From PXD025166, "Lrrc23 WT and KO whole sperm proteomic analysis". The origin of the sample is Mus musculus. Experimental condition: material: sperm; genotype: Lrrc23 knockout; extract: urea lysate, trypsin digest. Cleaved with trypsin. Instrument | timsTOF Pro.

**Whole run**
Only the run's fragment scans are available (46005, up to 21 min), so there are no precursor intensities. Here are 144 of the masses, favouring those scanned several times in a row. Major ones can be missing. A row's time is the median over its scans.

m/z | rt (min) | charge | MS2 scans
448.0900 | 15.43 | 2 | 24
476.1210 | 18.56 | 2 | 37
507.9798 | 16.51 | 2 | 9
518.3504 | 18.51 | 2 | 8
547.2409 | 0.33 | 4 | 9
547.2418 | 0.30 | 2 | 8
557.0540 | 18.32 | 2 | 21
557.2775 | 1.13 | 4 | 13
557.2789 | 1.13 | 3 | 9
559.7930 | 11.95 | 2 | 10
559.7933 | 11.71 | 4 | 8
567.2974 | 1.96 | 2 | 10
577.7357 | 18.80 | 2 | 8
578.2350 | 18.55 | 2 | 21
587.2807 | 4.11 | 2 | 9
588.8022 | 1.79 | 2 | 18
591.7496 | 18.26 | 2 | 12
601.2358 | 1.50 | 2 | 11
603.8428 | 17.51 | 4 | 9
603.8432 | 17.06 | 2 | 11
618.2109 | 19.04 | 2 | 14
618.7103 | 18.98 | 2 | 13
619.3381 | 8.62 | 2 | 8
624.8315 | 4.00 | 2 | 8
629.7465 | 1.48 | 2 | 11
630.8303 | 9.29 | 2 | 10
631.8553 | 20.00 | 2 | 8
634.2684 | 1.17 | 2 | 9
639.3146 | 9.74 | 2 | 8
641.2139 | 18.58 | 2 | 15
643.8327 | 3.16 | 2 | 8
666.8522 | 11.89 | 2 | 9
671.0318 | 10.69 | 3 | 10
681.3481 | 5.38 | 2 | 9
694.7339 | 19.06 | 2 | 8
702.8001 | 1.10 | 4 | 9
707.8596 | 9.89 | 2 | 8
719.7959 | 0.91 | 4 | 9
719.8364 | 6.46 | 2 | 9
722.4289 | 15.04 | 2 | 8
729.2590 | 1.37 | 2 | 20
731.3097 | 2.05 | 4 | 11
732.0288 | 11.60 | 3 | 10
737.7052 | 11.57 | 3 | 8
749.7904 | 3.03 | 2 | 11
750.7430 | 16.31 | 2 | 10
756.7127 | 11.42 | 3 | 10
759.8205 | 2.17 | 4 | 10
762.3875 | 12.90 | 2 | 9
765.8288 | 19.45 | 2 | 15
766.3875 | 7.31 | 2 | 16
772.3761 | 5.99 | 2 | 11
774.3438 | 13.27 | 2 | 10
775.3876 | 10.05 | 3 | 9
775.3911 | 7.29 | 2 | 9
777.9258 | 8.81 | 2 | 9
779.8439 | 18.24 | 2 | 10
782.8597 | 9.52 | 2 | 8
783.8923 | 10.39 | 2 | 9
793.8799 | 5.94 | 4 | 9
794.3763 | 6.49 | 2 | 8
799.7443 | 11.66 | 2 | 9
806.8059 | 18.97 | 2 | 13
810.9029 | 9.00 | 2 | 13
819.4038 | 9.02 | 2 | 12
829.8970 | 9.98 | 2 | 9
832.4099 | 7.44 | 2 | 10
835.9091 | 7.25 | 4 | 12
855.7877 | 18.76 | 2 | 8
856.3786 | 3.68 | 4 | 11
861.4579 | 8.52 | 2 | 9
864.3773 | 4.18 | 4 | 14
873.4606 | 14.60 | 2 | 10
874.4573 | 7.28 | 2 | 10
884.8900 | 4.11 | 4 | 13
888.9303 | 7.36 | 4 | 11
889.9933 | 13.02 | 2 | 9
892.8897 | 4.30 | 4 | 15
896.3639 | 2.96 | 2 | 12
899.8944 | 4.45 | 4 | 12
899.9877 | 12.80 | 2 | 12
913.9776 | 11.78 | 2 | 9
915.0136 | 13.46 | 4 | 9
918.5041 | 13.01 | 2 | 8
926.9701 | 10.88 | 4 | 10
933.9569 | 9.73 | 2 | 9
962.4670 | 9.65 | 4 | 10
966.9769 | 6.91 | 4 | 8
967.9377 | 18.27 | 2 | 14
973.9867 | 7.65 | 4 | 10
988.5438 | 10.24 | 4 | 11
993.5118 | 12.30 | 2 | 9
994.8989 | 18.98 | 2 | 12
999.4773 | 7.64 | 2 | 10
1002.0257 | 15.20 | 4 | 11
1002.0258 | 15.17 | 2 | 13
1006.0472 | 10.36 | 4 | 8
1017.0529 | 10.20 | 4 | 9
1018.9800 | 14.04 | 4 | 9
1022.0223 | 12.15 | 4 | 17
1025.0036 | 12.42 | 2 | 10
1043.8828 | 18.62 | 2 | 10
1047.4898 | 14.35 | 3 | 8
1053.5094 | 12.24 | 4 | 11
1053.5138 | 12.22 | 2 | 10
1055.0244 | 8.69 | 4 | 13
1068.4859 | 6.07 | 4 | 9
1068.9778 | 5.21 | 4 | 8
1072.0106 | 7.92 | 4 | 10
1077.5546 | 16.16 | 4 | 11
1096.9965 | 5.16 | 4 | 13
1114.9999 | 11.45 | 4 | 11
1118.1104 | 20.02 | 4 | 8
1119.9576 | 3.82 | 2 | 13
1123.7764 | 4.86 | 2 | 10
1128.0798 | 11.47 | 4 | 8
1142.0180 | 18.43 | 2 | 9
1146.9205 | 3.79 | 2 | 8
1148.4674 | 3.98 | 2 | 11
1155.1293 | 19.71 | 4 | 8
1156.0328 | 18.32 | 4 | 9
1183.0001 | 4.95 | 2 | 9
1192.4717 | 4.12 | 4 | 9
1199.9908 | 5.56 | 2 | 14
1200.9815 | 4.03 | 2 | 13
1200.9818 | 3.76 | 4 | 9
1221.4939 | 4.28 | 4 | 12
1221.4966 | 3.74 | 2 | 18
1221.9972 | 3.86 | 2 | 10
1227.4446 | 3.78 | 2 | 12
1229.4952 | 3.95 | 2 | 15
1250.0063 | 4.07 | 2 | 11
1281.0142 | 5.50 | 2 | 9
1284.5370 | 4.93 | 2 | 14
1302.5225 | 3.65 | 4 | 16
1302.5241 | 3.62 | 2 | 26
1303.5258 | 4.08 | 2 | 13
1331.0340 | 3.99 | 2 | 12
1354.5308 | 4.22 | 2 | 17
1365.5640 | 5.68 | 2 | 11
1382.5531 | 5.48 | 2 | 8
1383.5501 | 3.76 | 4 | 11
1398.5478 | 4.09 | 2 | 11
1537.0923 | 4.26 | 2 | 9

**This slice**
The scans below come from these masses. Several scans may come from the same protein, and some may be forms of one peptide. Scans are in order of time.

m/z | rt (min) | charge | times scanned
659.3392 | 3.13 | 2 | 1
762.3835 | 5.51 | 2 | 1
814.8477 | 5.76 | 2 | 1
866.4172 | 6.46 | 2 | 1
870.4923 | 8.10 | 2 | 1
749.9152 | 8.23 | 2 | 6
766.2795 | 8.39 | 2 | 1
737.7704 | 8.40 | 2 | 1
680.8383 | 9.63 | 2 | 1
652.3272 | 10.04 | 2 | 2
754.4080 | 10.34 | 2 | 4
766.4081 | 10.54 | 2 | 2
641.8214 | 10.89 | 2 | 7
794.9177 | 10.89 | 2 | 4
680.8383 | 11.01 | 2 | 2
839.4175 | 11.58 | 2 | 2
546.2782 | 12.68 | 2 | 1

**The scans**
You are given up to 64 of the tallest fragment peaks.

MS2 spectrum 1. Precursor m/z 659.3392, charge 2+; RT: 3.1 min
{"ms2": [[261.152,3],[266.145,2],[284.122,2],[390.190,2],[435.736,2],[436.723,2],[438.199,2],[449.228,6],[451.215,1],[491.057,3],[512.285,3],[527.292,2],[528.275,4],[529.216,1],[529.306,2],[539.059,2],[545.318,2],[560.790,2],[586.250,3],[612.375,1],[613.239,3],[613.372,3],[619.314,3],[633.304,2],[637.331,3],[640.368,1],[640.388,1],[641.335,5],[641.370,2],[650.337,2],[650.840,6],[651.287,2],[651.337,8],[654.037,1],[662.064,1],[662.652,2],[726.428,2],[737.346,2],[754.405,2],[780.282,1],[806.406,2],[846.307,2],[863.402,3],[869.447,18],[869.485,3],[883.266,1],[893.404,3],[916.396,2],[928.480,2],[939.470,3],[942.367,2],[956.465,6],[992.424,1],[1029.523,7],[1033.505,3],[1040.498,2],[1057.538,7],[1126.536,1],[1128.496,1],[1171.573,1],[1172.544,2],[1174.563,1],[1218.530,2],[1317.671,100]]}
Putative peptide: RQELINDSTNK (0.99)
Peak annotations: 261.152 [y2], 449.228 [y4], 527.292 [b4], 612.375 [a5], 640.368 [b5], 650.337 [prec-H2O 2+], 650.840 [prec-NH3 2+], 651.337 [prec-NH3 2+ isotope], 754.405 [b6], 869.447 [b7], 928.480 [a8], 939.470 [b8-NH3], 956.465 [b8], 1029.523 [a9], 1033.505 [y9], 1040.498 [b9-NH3], 1057.538 [b9], 1171.573 [b10]

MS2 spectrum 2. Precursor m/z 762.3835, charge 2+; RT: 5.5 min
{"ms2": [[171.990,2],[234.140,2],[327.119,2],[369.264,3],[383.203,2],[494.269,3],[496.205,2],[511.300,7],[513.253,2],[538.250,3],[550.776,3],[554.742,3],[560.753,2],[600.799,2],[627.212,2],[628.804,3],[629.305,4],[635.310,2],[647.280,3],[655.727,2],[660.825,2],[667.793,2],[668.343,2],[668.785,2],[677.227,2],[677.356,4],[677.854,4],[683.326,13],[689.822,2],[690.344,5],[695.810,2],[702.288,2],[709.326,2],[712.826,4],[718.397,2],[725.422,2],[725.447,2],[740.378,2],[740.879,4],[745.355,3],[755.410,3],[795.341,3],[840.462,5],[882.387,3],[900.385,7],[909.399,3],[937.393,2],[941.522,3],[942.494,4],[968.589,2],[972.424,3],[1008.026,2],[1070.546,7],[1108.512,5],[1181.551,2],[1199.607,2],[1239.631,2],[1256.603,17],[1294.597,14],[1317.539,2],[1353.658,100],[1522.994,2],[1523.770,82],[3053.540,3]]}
Putative peptide: (+57.02)-IPGEETDTIQHVK (0.90)
Peak annotations: 494.269 [y4-NH3], 511.300 [y4], 628.804 [y11 2+], 629.305 [y11 2+ isotope], 668.343 [y12-H2O 2+], 725.422 [y6], 840.462 [y7], 882.387 [b8-H2O], 900.385 [b8], 941.522 [y8], 1070.546 [y9], 1199.607 [y10], 1256.603 [y11], 1353.658 [y12], 1523.770 [prec]

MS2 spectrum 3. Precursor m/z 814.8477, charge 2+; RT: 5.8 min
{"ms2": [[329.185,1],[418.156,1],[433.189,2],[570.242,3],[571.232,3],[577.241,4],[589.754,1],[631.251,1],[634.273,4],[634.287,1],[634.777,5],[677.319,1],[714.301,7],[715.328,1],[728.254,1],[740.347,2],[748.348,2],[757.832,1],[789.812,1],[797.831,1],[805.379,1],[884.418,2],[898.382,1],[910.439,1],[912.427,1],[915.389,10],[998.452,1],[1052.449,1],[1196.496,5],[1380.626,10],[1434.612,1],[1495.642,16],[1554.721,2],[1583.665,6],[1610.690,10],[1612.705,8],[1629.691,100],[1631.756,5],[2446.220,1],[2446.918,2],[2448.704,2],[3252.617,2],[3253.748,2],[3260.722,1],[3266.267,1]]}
Putative peptide: (+57.02)-HGSYENAVHSGALDD (0.50) or H(+57.02)GSYENAVHSGALDD (0.15) or HGSYE(+57.02)NAVHSGALDD (0.05) or something unlisted (0.30)
Peak annotations (first sequence): 433.189 [y4], 570.242 [b10 2+], 577.241 [y6], 589.754 [b11-H2O 2+], 631.251 [b5], 634.273 [b12 2+], 634.777 [b12 2+ isotope], 714.301 [y7], 728.254 [b6-NH3], 884.418 [y9], 898.382 [b8-NH3], 915.389 [b8], 998.452 [y10], 1052.449 [b9], 1196.496 [b11], 1380.626 [b13], 1434.612 [y14], 1495.642 [b14]

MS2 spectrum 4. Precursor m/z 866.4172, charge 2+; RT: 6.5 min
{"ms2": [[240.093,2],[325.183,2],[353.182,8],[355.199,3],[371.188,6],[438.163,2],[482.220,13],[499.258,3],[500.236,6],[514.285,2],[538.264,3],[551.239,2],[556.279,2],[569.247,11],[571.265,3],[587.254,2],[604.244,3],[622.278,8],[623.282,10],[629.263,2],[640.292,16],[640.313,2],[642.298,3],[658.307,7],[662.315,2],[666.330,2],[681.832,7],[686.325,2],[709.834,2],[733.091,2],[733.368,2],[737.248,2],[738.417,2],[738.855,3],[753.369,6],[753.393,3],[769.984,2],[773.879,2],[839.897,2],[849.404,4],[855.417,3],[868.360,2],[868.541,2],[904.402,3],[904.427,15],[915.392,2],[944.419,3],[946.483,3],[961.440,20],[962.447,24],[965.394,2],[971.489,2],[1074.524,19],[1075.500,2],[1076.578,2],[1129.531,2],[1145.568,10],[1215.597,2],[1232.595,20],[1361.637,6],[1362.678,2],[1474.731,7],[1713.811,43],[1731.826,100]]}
Putative peptide: (+57.02)-EAIESAIGGNAYQHSK (0.45) or E(+57.02)AIESAIGGNAYQHSK (0.20) or something unlisted (0.35)
Peak annotations (first sequence): 240.093 [b2-H2O], 353.182 [b3-H2O], 371.188 [b3], 482.220 [b4-H2O], 499.258 [y4], 500.236 [b4], 569.247 [b5-H2O], 640.292 [b6-H2O], 658.307 [b6], 662.315 [y5], 733.368 [y6], 753.369 [b7-H2O], 904.427 [y8], 944.419 [y9-NH3], 961.440 [y9], 962.447 [y9 isotope], 1074.524 [y10], 1145.568 [y11], 1215.597 [y12-NH3], 1232.595 [y12], 1361.637 [b13], 1474.731 [y14], 1731.826 [prec]

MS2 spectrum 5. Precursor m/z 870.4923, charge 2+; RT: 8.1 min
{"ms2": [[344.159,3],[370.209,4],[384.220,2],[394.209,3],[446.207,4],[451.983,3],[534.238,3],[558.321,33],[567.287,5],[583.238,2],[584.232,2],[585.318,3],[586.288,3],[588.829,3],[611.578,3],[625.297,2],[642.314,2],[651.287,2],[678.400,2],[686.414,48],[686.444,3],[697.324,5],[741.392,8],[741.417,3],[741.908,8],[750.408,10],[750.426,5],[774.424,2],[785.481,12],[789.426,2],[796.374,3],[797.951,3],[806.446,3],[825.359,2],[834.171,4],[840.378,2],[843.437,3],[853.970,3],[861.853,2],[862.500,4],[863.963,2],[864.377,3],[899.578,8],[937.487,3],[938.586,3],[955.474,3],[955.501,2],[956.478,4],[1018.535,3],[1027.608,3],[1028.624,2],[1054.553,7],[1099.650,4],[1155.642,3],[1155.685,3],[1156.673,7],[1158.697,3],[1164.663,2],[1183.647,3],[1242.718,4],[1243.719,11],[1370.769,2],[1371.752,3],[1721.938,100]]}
Putative peptide: QLQQSGAELVKPGASVK (0.90)
Peak annotations: 370.209 [b3], 558.321 [y6], 567.287 [b5-H2O], 625.297 [b6-NH3], 642.314 [b6], 686.414 [y7], 741.392 [y15-NH3 2+], 785.481 [y8], 797.951 [y16-NH3 2+], 806.446 [y16 2+], 825.359 [b8-NH3], 937.487 [b9-H2O], 955.474 [b9], 1027.608 [y10], 1054.553 [b10], 1155.685 [y12], 1242.718 [y13], 1370.769 [y14]

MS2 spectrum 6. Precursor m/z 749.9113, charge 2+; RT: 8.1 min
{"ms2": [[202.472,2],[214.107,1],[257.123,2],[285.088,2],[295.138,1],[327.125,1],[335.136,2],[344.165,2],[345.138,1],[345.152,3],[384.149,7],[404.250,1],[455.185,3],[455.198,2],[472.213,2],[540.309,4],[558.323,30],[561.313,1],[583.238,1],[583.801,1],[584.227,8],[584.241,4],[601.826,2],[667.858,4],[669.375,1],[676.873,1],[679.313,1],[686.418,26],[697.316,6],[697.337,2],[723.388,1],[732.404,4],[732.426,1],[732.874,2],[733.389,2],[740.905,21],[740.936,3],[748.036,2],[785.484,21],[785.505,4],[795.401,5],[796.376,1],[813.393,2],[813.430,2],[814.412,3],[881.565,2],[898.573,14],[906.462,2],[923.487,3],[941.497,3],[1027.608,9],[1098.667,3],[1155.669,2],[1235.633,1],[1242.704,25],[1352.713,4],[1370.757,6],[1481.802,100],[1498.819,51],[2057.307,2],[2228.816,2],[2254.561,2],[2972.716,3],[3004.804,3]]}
Compared with scan 5, the neutral mass is about 241.16 Da lighter. Recurring here: scan 5's y6, y7, y8, y10, y12, y13 and y14.
Putative peptide: QQSGAELVKPGASVK (0.99)
Peak annotations: 257.123 [b2], 327.125 [b3-NH3], 345.138 [internal SGAE], 384.149 [b4-NH3], 404.250 [y4], 455.185 [b5-NH3], 472.213 [b5], 540.309 [y6-H2O], 558.323 [y6], 583.238 [b6-H2O], 583.801 [b12 2+], 584.227 [b6-NH3], 667.858 [b14-H2O 2+], 686.418 [y7], 697.316 [b7-NH3], 740.905 [prec-H2O 2+], 785.484 [y8], 795.401 [b8-H2O], 796.376 [b8-NH3], 898.573 [y9], 923.487 [b9-H2O], 941.497 [b9], 1027.608 [y10], 1155.669 [y12], 1235.633 [b13-H2O], 1242.704 [y13], 1352.713 [b14], 1370.757 [y14], 1498.819 [prec]

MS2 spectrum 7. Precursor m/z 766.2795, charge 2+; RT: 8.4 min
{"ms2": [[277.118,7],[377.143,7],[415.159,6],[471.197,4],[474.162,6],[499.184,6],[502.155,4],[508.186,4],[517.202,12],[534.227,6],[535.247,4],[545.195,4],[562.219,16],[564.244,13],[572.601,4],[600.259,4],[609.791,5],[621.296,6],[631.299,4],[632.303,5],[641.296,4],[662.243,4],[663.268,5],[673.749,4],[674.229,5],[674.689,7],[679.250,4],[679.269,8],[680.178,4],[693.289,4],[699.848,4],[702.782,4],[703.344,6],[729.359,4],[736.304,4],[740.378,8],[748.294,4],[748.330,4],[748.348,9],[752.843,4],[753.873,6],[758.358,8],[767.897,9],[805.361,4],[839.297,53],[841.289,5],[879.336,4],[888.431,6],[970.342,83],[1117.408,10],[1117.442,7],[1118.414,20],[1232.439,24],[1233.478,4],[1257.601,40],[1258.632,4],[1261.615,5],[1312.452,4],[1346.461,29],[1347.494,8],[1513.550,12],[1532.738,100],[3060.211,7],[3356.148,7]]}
Putative peptide: (+57.02)-GANDFMC(+57.02)DEMER (0.65) or something unlisted (0.35)
Peak annotations: 377.143 [internal NDF], 415.159 [b4], 508.186 [internal NDFM], 534.227 [a5], 545.195 [b5-NH3], 562.219 [b5], 564.244 [y4], 662.243 [y5-NH3], 673.749 [y10 2+], 679.269 [y5], 839.297 [y6], 970.342 [y7], 1117.408 [y8], 1232.439 [y9], 1346.461 [y10]

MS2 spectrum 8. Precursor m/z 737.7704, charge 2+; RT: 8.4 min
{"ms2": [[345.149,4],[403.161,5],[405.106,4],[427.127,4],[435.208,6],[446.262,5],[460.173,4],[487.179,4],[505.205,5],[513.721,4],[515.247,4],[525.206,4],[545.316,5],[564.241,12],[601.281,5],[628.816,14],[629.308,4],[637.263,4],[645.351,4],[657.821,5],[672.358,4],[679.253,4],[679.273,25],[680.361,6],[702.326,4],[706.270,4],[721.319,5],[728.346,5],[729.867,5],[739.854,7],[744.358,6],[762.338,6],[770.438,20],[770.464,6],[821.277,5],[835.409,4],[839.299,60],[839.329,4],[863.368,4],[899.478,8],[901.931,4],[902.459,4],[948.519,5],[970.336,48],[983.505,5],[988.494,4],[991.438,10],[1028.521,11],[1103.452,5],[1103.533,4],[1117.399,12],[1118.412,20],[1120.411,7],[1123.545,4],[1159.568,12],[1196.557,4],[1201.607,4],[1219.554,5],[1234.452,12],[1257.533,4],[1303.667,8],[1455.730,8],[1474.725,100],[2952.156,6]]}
Putative peptide: GANDFMC(+57.02)DEMER (0.99)
Peak annotations: 405.106 [internal C(+57.02)DE], 435.208 [y3], 505.205 [b5], 564.241 [y4], 679.273 [y5], 821.277 [y6-H2O], 839.299 [y6], 970.336 [y7], 1117.399 [y8]

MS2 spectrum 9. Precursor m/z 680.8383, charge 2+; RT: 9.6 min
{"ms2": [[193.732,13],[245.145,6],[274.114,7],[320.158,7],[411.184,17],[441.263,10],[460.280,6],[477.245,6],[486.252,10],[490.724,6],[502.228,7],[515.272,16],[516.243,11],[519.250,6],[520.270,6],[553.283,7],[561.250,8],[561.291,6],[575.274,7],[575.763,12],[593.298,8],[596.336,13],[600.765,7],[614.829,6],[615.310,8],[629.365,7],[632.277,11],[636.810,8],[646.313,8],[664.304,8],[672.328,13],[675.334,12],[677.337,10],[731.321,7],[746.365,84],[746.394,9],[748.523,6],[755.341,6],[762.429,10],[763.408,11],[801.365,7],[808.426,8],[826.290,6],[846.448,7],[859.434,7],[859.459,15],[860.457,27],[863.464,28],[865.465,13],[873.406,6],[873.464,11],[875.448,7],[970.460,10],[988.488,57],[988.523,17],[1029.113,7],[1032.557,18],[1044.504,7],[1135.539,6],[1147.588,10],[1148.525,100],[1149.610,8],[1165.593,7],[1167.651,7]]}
Putative peptide: VLC(+57.02)ELADLQD(+57.02)K (0.40) or VLC(+57.02)ELAD(+57.02)LQDK (0.30) or something unlisted (0.30)
Peak annotations (first sequence): 502.228 [b4], 516.243 [internal LC(+57.02)EL], 615.310 [b5], 672.328 [prec-NH3 2+], 675.334 [y5], 746.365 [y6], 859.459 [y7], 988.488 [y8], 1148.525 [y9]

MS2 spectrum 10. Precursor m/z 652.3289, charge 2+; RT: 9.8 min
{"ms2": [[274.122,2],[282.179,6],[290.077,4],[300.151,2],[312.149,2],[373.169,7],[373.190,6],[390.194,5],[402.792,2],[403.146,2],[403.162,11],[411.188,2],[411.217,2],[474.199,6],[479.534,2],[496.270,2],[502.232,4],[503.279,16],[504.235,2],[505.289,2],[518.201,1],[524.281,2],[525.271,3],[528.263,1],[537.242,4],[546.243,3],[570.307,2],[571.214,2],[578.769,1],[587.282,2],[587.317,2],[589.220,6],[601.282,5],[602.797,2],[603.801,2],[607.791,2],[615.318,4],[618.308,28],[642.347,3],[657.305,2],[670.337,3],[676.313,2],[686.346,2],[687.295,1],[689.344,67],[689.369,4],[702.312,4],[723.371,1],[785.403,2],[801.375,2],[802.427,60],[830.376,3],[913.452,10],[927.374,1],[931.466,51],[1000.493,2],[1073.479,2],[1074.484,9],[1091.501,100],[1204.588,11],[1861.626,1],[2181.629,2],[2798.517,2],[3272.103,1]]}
Putative peptide: VLC(+57.02)ELADLQDK (0.99)
Peak annotations: 274.122 [internal LC(+57.02)], 290.077 [internal C(+57.02)E], 373.169 [y3-NH3], 373.190 [b3], 390.194 [y3], 403.162 [internal LC(+57.02)E], 474.199 [internal C(+57.02)ELA], 502.232 [b4], 503.279 [y4], 537.242 [y9-H2O 2+], 587.317 [a5], 601.282 [y5-NH3], 602.797 [y10 2+], 615.318 [b5], 618.308 [y5], 686.346 [b6], 689.344 [y6], 785.403 [y7-NH3], 801.375 [b7], 802.427 [y7], 913.452 [y8-H2O], 931.466 [y8], 1073.479 [y9-H2O], 1074.484 [y9-NH3], 1091.501 [y9], 1204.588 [y10]

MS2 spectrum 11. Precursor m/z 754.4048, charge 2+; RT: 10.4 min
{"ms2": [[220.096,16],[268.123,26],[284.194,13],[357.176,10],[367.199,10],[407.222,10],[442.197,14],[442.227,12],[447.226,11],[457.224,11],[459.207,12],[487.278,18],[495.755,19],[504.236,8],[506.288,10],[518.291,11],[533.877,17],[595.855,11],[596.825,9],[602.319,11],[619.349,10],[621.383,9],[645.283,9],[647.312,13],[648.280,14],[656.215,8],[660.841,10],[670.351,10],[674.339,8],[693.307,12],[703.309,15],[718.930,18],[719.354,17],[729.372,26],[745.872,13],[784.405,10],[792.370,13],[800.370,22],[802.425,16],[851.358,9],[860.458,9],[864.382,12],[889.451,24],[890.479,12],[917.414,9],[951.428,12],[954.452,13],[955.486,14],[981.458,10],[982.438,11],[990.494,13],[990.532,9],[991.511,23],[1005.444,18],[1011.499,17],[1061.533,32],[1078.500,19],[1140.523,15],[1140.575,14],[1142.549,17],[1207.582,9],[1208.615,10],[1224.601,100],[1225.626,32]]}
Putative peptide: (+57.02)-LIYATSSLDSGVPK (0.70) or something unlisted (0.30)
Peak annotations: 284.194 [b2], 487.278 [y5], 495.755 [y10 2+], 518.291 [b4], 602.319 [y6], 619.349 [b5], 660.841 [y13-NH3 2+], 745.872 [prec-NH3 2+], 784.405 [y8-H2O], 802.425 [y8], 889.451 [y9], 990.494 [y10], 1061.533 [y11], 1207.582 [y12-NH3], 1224.601 [y12]

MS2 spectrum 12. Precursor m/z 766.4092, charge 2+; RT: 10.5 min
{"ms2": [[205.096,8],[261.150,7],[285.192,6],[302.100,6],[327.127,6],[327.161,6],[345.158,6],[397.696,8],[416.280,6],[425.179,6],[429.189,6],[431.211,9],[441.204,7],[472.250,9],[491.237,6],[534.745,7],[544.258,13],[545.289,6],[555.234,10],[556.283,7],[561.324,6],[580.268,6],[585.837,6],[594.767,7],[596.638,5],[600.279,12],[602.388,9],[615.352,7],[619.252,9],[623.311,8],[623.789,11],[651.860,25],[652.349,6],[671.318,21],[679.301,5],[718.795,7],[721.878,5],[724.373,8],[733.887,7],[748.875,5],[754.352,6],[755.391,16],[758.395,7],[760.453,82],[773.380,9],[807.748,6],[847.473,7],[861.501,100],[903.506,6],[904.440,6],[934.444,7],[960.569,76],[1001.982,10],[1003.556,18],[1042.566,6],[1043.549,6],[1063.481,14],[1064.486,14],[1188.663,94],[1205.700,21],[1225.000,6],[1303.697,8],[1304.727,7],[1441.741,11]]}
Putative peptide: TQNPMVTGTSVLGVK (0.99)
Peak annotations: 285.192 [y3-H2O], 327.127 [b3-NH3], 416.280 [y4], 441.204 [b4], 585.837 [y12-H2O 2+], 602.388 [y6], 651.860 [y13 2+], 671.318 [b6], 754.352 [b7-H2O], 760.453 [y8], 861.501 [y9], 960.569 [y10], 1188.663 [y12]

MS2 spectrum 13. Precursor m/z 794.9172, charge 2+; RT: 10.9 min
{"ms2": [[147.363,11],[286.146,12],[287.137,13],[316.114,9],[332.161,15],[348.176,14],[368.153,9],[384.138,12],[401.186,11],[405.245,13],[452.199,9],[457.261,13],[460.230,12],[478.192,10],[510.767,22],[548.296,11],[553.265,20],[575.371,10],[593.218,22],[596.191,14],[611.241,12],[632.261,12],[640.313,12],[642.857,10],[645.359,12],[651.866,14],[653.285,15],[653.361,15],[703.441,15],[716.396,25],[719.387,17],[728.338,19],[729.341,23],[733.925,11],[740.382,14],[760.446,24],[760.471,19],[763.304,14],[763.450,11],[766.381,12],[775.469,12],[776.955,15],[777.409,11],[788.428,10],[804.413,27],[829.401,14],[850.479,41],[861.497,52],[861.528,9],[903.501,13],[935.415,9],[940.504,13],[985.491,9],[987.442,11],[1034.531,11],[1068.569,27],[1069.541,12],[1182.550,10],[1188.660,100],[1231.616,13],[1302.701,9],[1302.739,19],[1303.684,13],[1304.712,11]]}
Putative peptide: (+57.02)-TQNPMVTGTSVLGVK (0.25) or something unlisted (0.75)
Peak annotations: 287.137 [b2], 332.161 [internal MVT], 401.186 [b3], 642.857 [y13-H2O 2+], 651.866 [y13 2+], 703.441 [y7], 728.338 [b6], 760.446 [y8], 829.401 [b7], 861.497 [y9], 987.442 [b9], 1188.660 [y12], 1302.701 [y13]

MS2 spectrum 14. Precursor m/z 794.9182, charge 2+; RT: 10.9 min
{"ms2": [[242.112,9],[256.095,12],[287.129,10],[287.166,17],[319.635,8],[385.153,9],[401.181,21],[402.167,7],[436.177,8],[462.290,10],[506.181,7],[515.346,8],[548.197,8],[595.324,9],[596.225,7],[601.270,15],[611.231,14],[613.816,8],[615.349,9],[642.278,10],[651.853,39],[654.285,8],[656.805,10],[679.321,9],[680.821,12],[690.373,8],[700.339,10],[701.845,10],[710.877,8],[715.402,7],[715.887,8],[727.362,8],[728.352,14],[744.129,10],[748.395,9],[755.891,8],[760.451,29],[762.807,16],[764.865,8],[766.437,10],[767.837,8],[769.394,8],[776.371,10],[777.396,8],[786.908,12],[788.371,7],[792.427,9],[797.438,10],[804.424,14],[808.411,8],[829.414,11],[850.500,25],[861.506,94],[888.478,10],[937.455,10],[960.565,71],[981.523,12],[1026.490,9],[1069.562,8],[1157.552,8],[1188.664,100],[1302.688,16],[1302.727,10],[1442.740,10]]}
Compared with scan 12, this peptide measures about 57.02 Da heavier. Recurring here: scan 12's y8, y9, y10, y12 and y13 2+. Moved by the same mass: scan 12's b6 to 728.352.
Putative peptide: (+57.02)-TQNPMVTGTSVLGVK (0.85) or something unlisted (0.15)
Peak annotations: 401.181 [b3], 515.346 [y5], 651.853 [y13 2+], 700.339 [a6], 715.887 [y14 2+], 728.352 [b6], 760.451 [y8], 861.506 [y9], 960.565 [y10], 1188.664 [y12], 1302.727 [y13], 1442.740 [b14]

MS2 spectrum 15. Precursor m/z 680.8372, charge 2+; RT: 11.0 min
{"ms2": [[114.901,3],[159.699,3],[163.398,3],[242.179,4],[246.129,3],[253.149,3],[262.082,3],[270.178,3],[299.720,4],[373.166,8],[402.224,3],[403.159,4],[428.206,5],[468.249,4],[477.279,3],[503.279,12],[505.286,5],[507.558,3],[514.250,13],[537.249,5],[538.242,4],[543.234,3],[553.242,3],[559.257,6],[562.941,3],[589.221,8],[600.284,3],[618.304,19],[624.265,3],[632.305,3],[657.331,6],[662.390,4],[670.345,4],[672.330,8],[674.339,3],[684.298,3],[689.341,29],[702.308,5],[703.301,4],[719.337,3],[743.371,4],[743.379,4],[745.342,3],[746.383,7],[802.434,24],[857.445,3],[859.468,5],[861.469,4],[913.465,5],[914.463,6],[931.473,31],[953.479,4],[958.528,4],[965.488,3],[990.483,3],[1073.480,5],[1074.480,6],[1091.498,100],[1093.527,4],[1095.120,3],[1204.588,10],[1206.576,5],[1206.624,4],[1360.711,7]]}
Compared with scan 10, this peptide measures about 57.02 Da heavier. The peaks in common include scan 10's y4, y5, y6, y7, y8, y9 and y10. Moved by the same mass: that scan's b4 to 559.257, b5 to 672.330, b6 to 743.379.
Putative peptide: (+57.02)-VLC(+57.02)ELADLQDK (0.80) or something unlisted (0.20)
Peak annotations: 270.178 [b2], 373.166 [y3-NH3], 402.224 [a3], 403.159 [internal LC(+57.02)E], 503.279 [y4], 537.249 [y9-H2O 2+], 559.257 [b4], 600.284 [y5-H2O], 618.304 [y5], 672.330 [b5], 689.341 [y6], 743.379 [b6], 802.434 [y7], 913.465 [y8-H2O], 914.463 [y8-NH3], 931.473 [y8], 953.479 [b8-H2O], 1073.480 [y9-H2O], 1074.480 [y9-NH3], 1091.498 [y9], 1204.588 [y10]

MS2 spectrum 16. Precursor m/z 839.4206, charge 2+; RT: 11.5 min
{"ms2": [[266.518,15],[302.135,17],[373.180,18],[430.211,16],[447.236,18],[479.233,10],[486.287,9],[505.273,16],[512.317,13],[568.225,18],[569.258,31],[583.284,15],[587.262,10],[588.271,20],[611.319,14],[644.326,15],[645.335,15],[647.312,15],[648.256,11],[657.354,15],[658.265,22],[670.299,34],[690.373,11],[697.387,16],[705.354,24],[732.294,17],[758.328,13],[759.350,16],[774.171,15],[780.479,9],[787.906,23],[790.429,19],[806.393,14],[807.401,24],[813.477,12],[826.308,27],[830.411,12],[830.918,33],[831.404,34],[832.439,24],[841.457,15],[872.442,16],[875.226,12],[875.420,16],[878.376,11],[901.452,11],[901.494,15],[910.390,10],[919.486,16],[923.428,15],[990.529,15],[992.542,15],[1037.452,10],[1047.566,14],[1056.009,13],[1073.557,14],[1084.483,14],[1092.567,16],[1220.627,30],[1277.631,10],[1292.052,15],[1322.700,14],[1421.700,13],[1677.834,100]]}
Putative peptide: VGEATETALTC(+57.02)LVE(+57.02)K (0.35) or something unlisted (0.65)
Peak annotations: 302.135 [internal EAT], 569.258 [b6-H2O], 587.262 [b6], 670.299 [b7-H2O], 705.354 [y5], 759.350 [b8], 806.393 [y6], 830.411 [prec-H2O 2+], 830.918 [prec-NH3 2+], 872.442 [b9], 901.494 [y7-H2O], 919.486 [y7], 990.529 [y8], 1073.557 [y9-H2O], 1220.627 [y10], 1677.834 [prec]

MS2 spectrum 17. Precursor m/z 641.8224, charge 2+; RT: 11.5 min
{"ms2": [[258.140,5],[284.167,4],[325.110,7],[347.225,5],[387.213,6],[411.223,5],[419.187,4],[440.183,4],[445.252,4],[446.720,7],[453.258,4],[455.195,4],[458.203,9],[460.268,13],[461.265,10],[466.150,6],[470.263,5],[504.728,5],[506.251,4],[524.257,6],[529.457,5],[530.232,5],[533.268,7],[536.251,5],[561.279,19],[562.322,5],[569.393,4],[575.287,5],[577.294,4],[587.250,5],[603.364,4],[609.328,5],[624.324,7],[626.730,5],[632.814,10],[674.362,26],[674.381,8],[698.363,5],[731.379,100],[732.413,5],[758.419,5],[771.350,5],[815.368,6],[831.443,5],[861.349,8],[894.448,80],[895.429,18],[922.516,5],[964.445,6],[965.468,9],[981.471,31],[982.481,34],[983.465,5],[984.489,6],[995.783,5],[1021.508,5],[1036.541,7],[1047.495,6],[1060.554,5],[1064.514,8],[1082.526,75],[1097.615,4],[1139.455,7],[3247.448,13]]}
Putative peptide: SLTSYGVDWVR (0.99)
Peak annotations: 458.203 [internal GVDW], 460.268 [y3], 575.287 [y4], 632.814 [prec-H2O 2+], 674.362 [y5], 731.379 [y6], 894.448 [y7], 964.445 [y8-NH3], 981.471 [y8], 982.481 [y8 isotope], 1064.514 [y9-H2O], 1082.526 [y9]

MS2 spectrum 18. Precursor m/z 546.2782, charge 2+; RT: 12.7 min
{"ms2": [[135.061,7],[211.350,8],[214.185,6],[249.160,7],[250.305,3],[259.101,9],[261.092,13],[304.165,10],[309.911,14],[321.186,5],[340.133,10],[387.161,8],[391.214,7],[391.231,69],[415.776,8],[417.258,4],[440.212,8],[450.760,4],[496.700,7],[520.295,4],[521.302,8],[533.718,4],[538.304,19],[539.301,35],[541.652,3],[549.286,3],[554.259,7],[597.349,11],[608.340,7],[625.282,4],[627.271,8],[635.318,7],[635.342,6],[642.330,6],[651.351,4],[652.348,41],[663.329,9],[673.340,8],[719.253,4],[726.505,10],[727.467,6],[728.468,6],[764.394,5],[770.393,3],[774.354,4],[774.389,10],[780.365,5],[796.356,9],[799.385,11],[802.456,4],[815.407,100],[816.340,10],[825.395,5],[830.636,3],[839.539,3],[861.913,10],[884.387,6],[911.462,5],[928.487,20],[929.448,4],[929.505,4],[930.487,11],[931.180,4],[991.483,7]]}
Putative peptide: YIYNFPFK (0.99)
Peak annotations: 249.160 [a2], 391.231 [y3], 440.212 [b3], 538.304 [y4], 554.259 [b4], 635.318 [y5-NH3], 652.348 [y5], 780.365 [b6-H2O], 815.407 [y6], 911.462 [y7-NH3], 928.487 [y7]

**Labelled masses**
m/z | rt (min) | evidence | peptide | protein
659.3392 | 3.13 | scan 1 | RQELINDSTNK | Pdilt
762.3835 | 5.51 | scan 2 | (+57.02)-IPGEETDTIQHVK | Cpt1a
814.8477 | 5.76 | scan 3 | (+57.02)-HGSYENAVHSGALDD (only a guess) | Tcp1, if the peptide is right
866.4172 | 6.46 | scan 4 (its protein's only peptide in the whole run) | (+57.02)-EAIESAIGGNAYQHSK (only a guess) | Dynlt1, if the peptide is right (rests on one peptide)
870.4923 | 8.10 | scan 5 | QLQQSGAELVKPGASVK | Igh
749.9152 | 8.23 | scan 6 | QQSGAELVKPGASVK | Igh
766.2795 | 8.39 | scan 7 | (+57.02)-GANDFMC(+57.02)DEMER (uncertain) | Tcp1, if the peptide is right
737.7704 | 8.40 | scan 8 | GANDFMC(+57.02)DEMER | Tcp1
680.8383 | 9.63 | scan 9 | VLC(+57.02)ELADLQD(+57.02)K (only a guess) | Tcp1, if the peptide is right
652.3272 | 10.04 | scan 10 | VLC(+57.02)ELADLQDK | Tcp1
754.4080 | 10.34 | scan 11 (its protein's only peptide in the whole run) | (+57.02)-LIYATSSLDSGVPK (uncertain) | Wgn-scFv, if the peptide is right (rests on one peptide)
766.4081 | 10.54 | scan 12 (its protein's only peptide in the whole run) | TQNPMVTGTSVLGVK | Psmb4 (rests on one peptide)
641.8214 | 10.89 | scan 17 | SLTSYGVDWVR | Ighv2-9
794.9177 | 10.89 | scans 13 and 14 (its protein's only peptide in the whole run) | (+57.02)-TQNPMVTGTSVLGVK | Psmb4 (rests on one peptide)
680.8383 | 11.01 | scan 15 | (+57.02)-VLC(+57.02)ELADLQDK (uncertain) | Tcp1, if the peptide is right
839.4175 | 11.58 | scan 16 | VGEATETALTC(+57.02)LVE(+57.02)K (only a guess) | Atp2a2 (or a close relative), if the peptide is right
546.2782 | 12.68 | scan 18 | YIYNFPFK | Art3 (or a close relative)

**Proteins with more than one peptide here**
- Scans 5 and 6: 2 peptides of Igh protein (Igh, Q58E61). These scans cover residues 22-38 of its 485 residues.
- Scans 8 and 10: 2 peptides of T-complex protein 1 subunit alpha (Tcp1, P11983). These scans cover residues 74-84 and 379-390 of its 556 residues. Scans 3, 7, 9 and 15 may belong here too.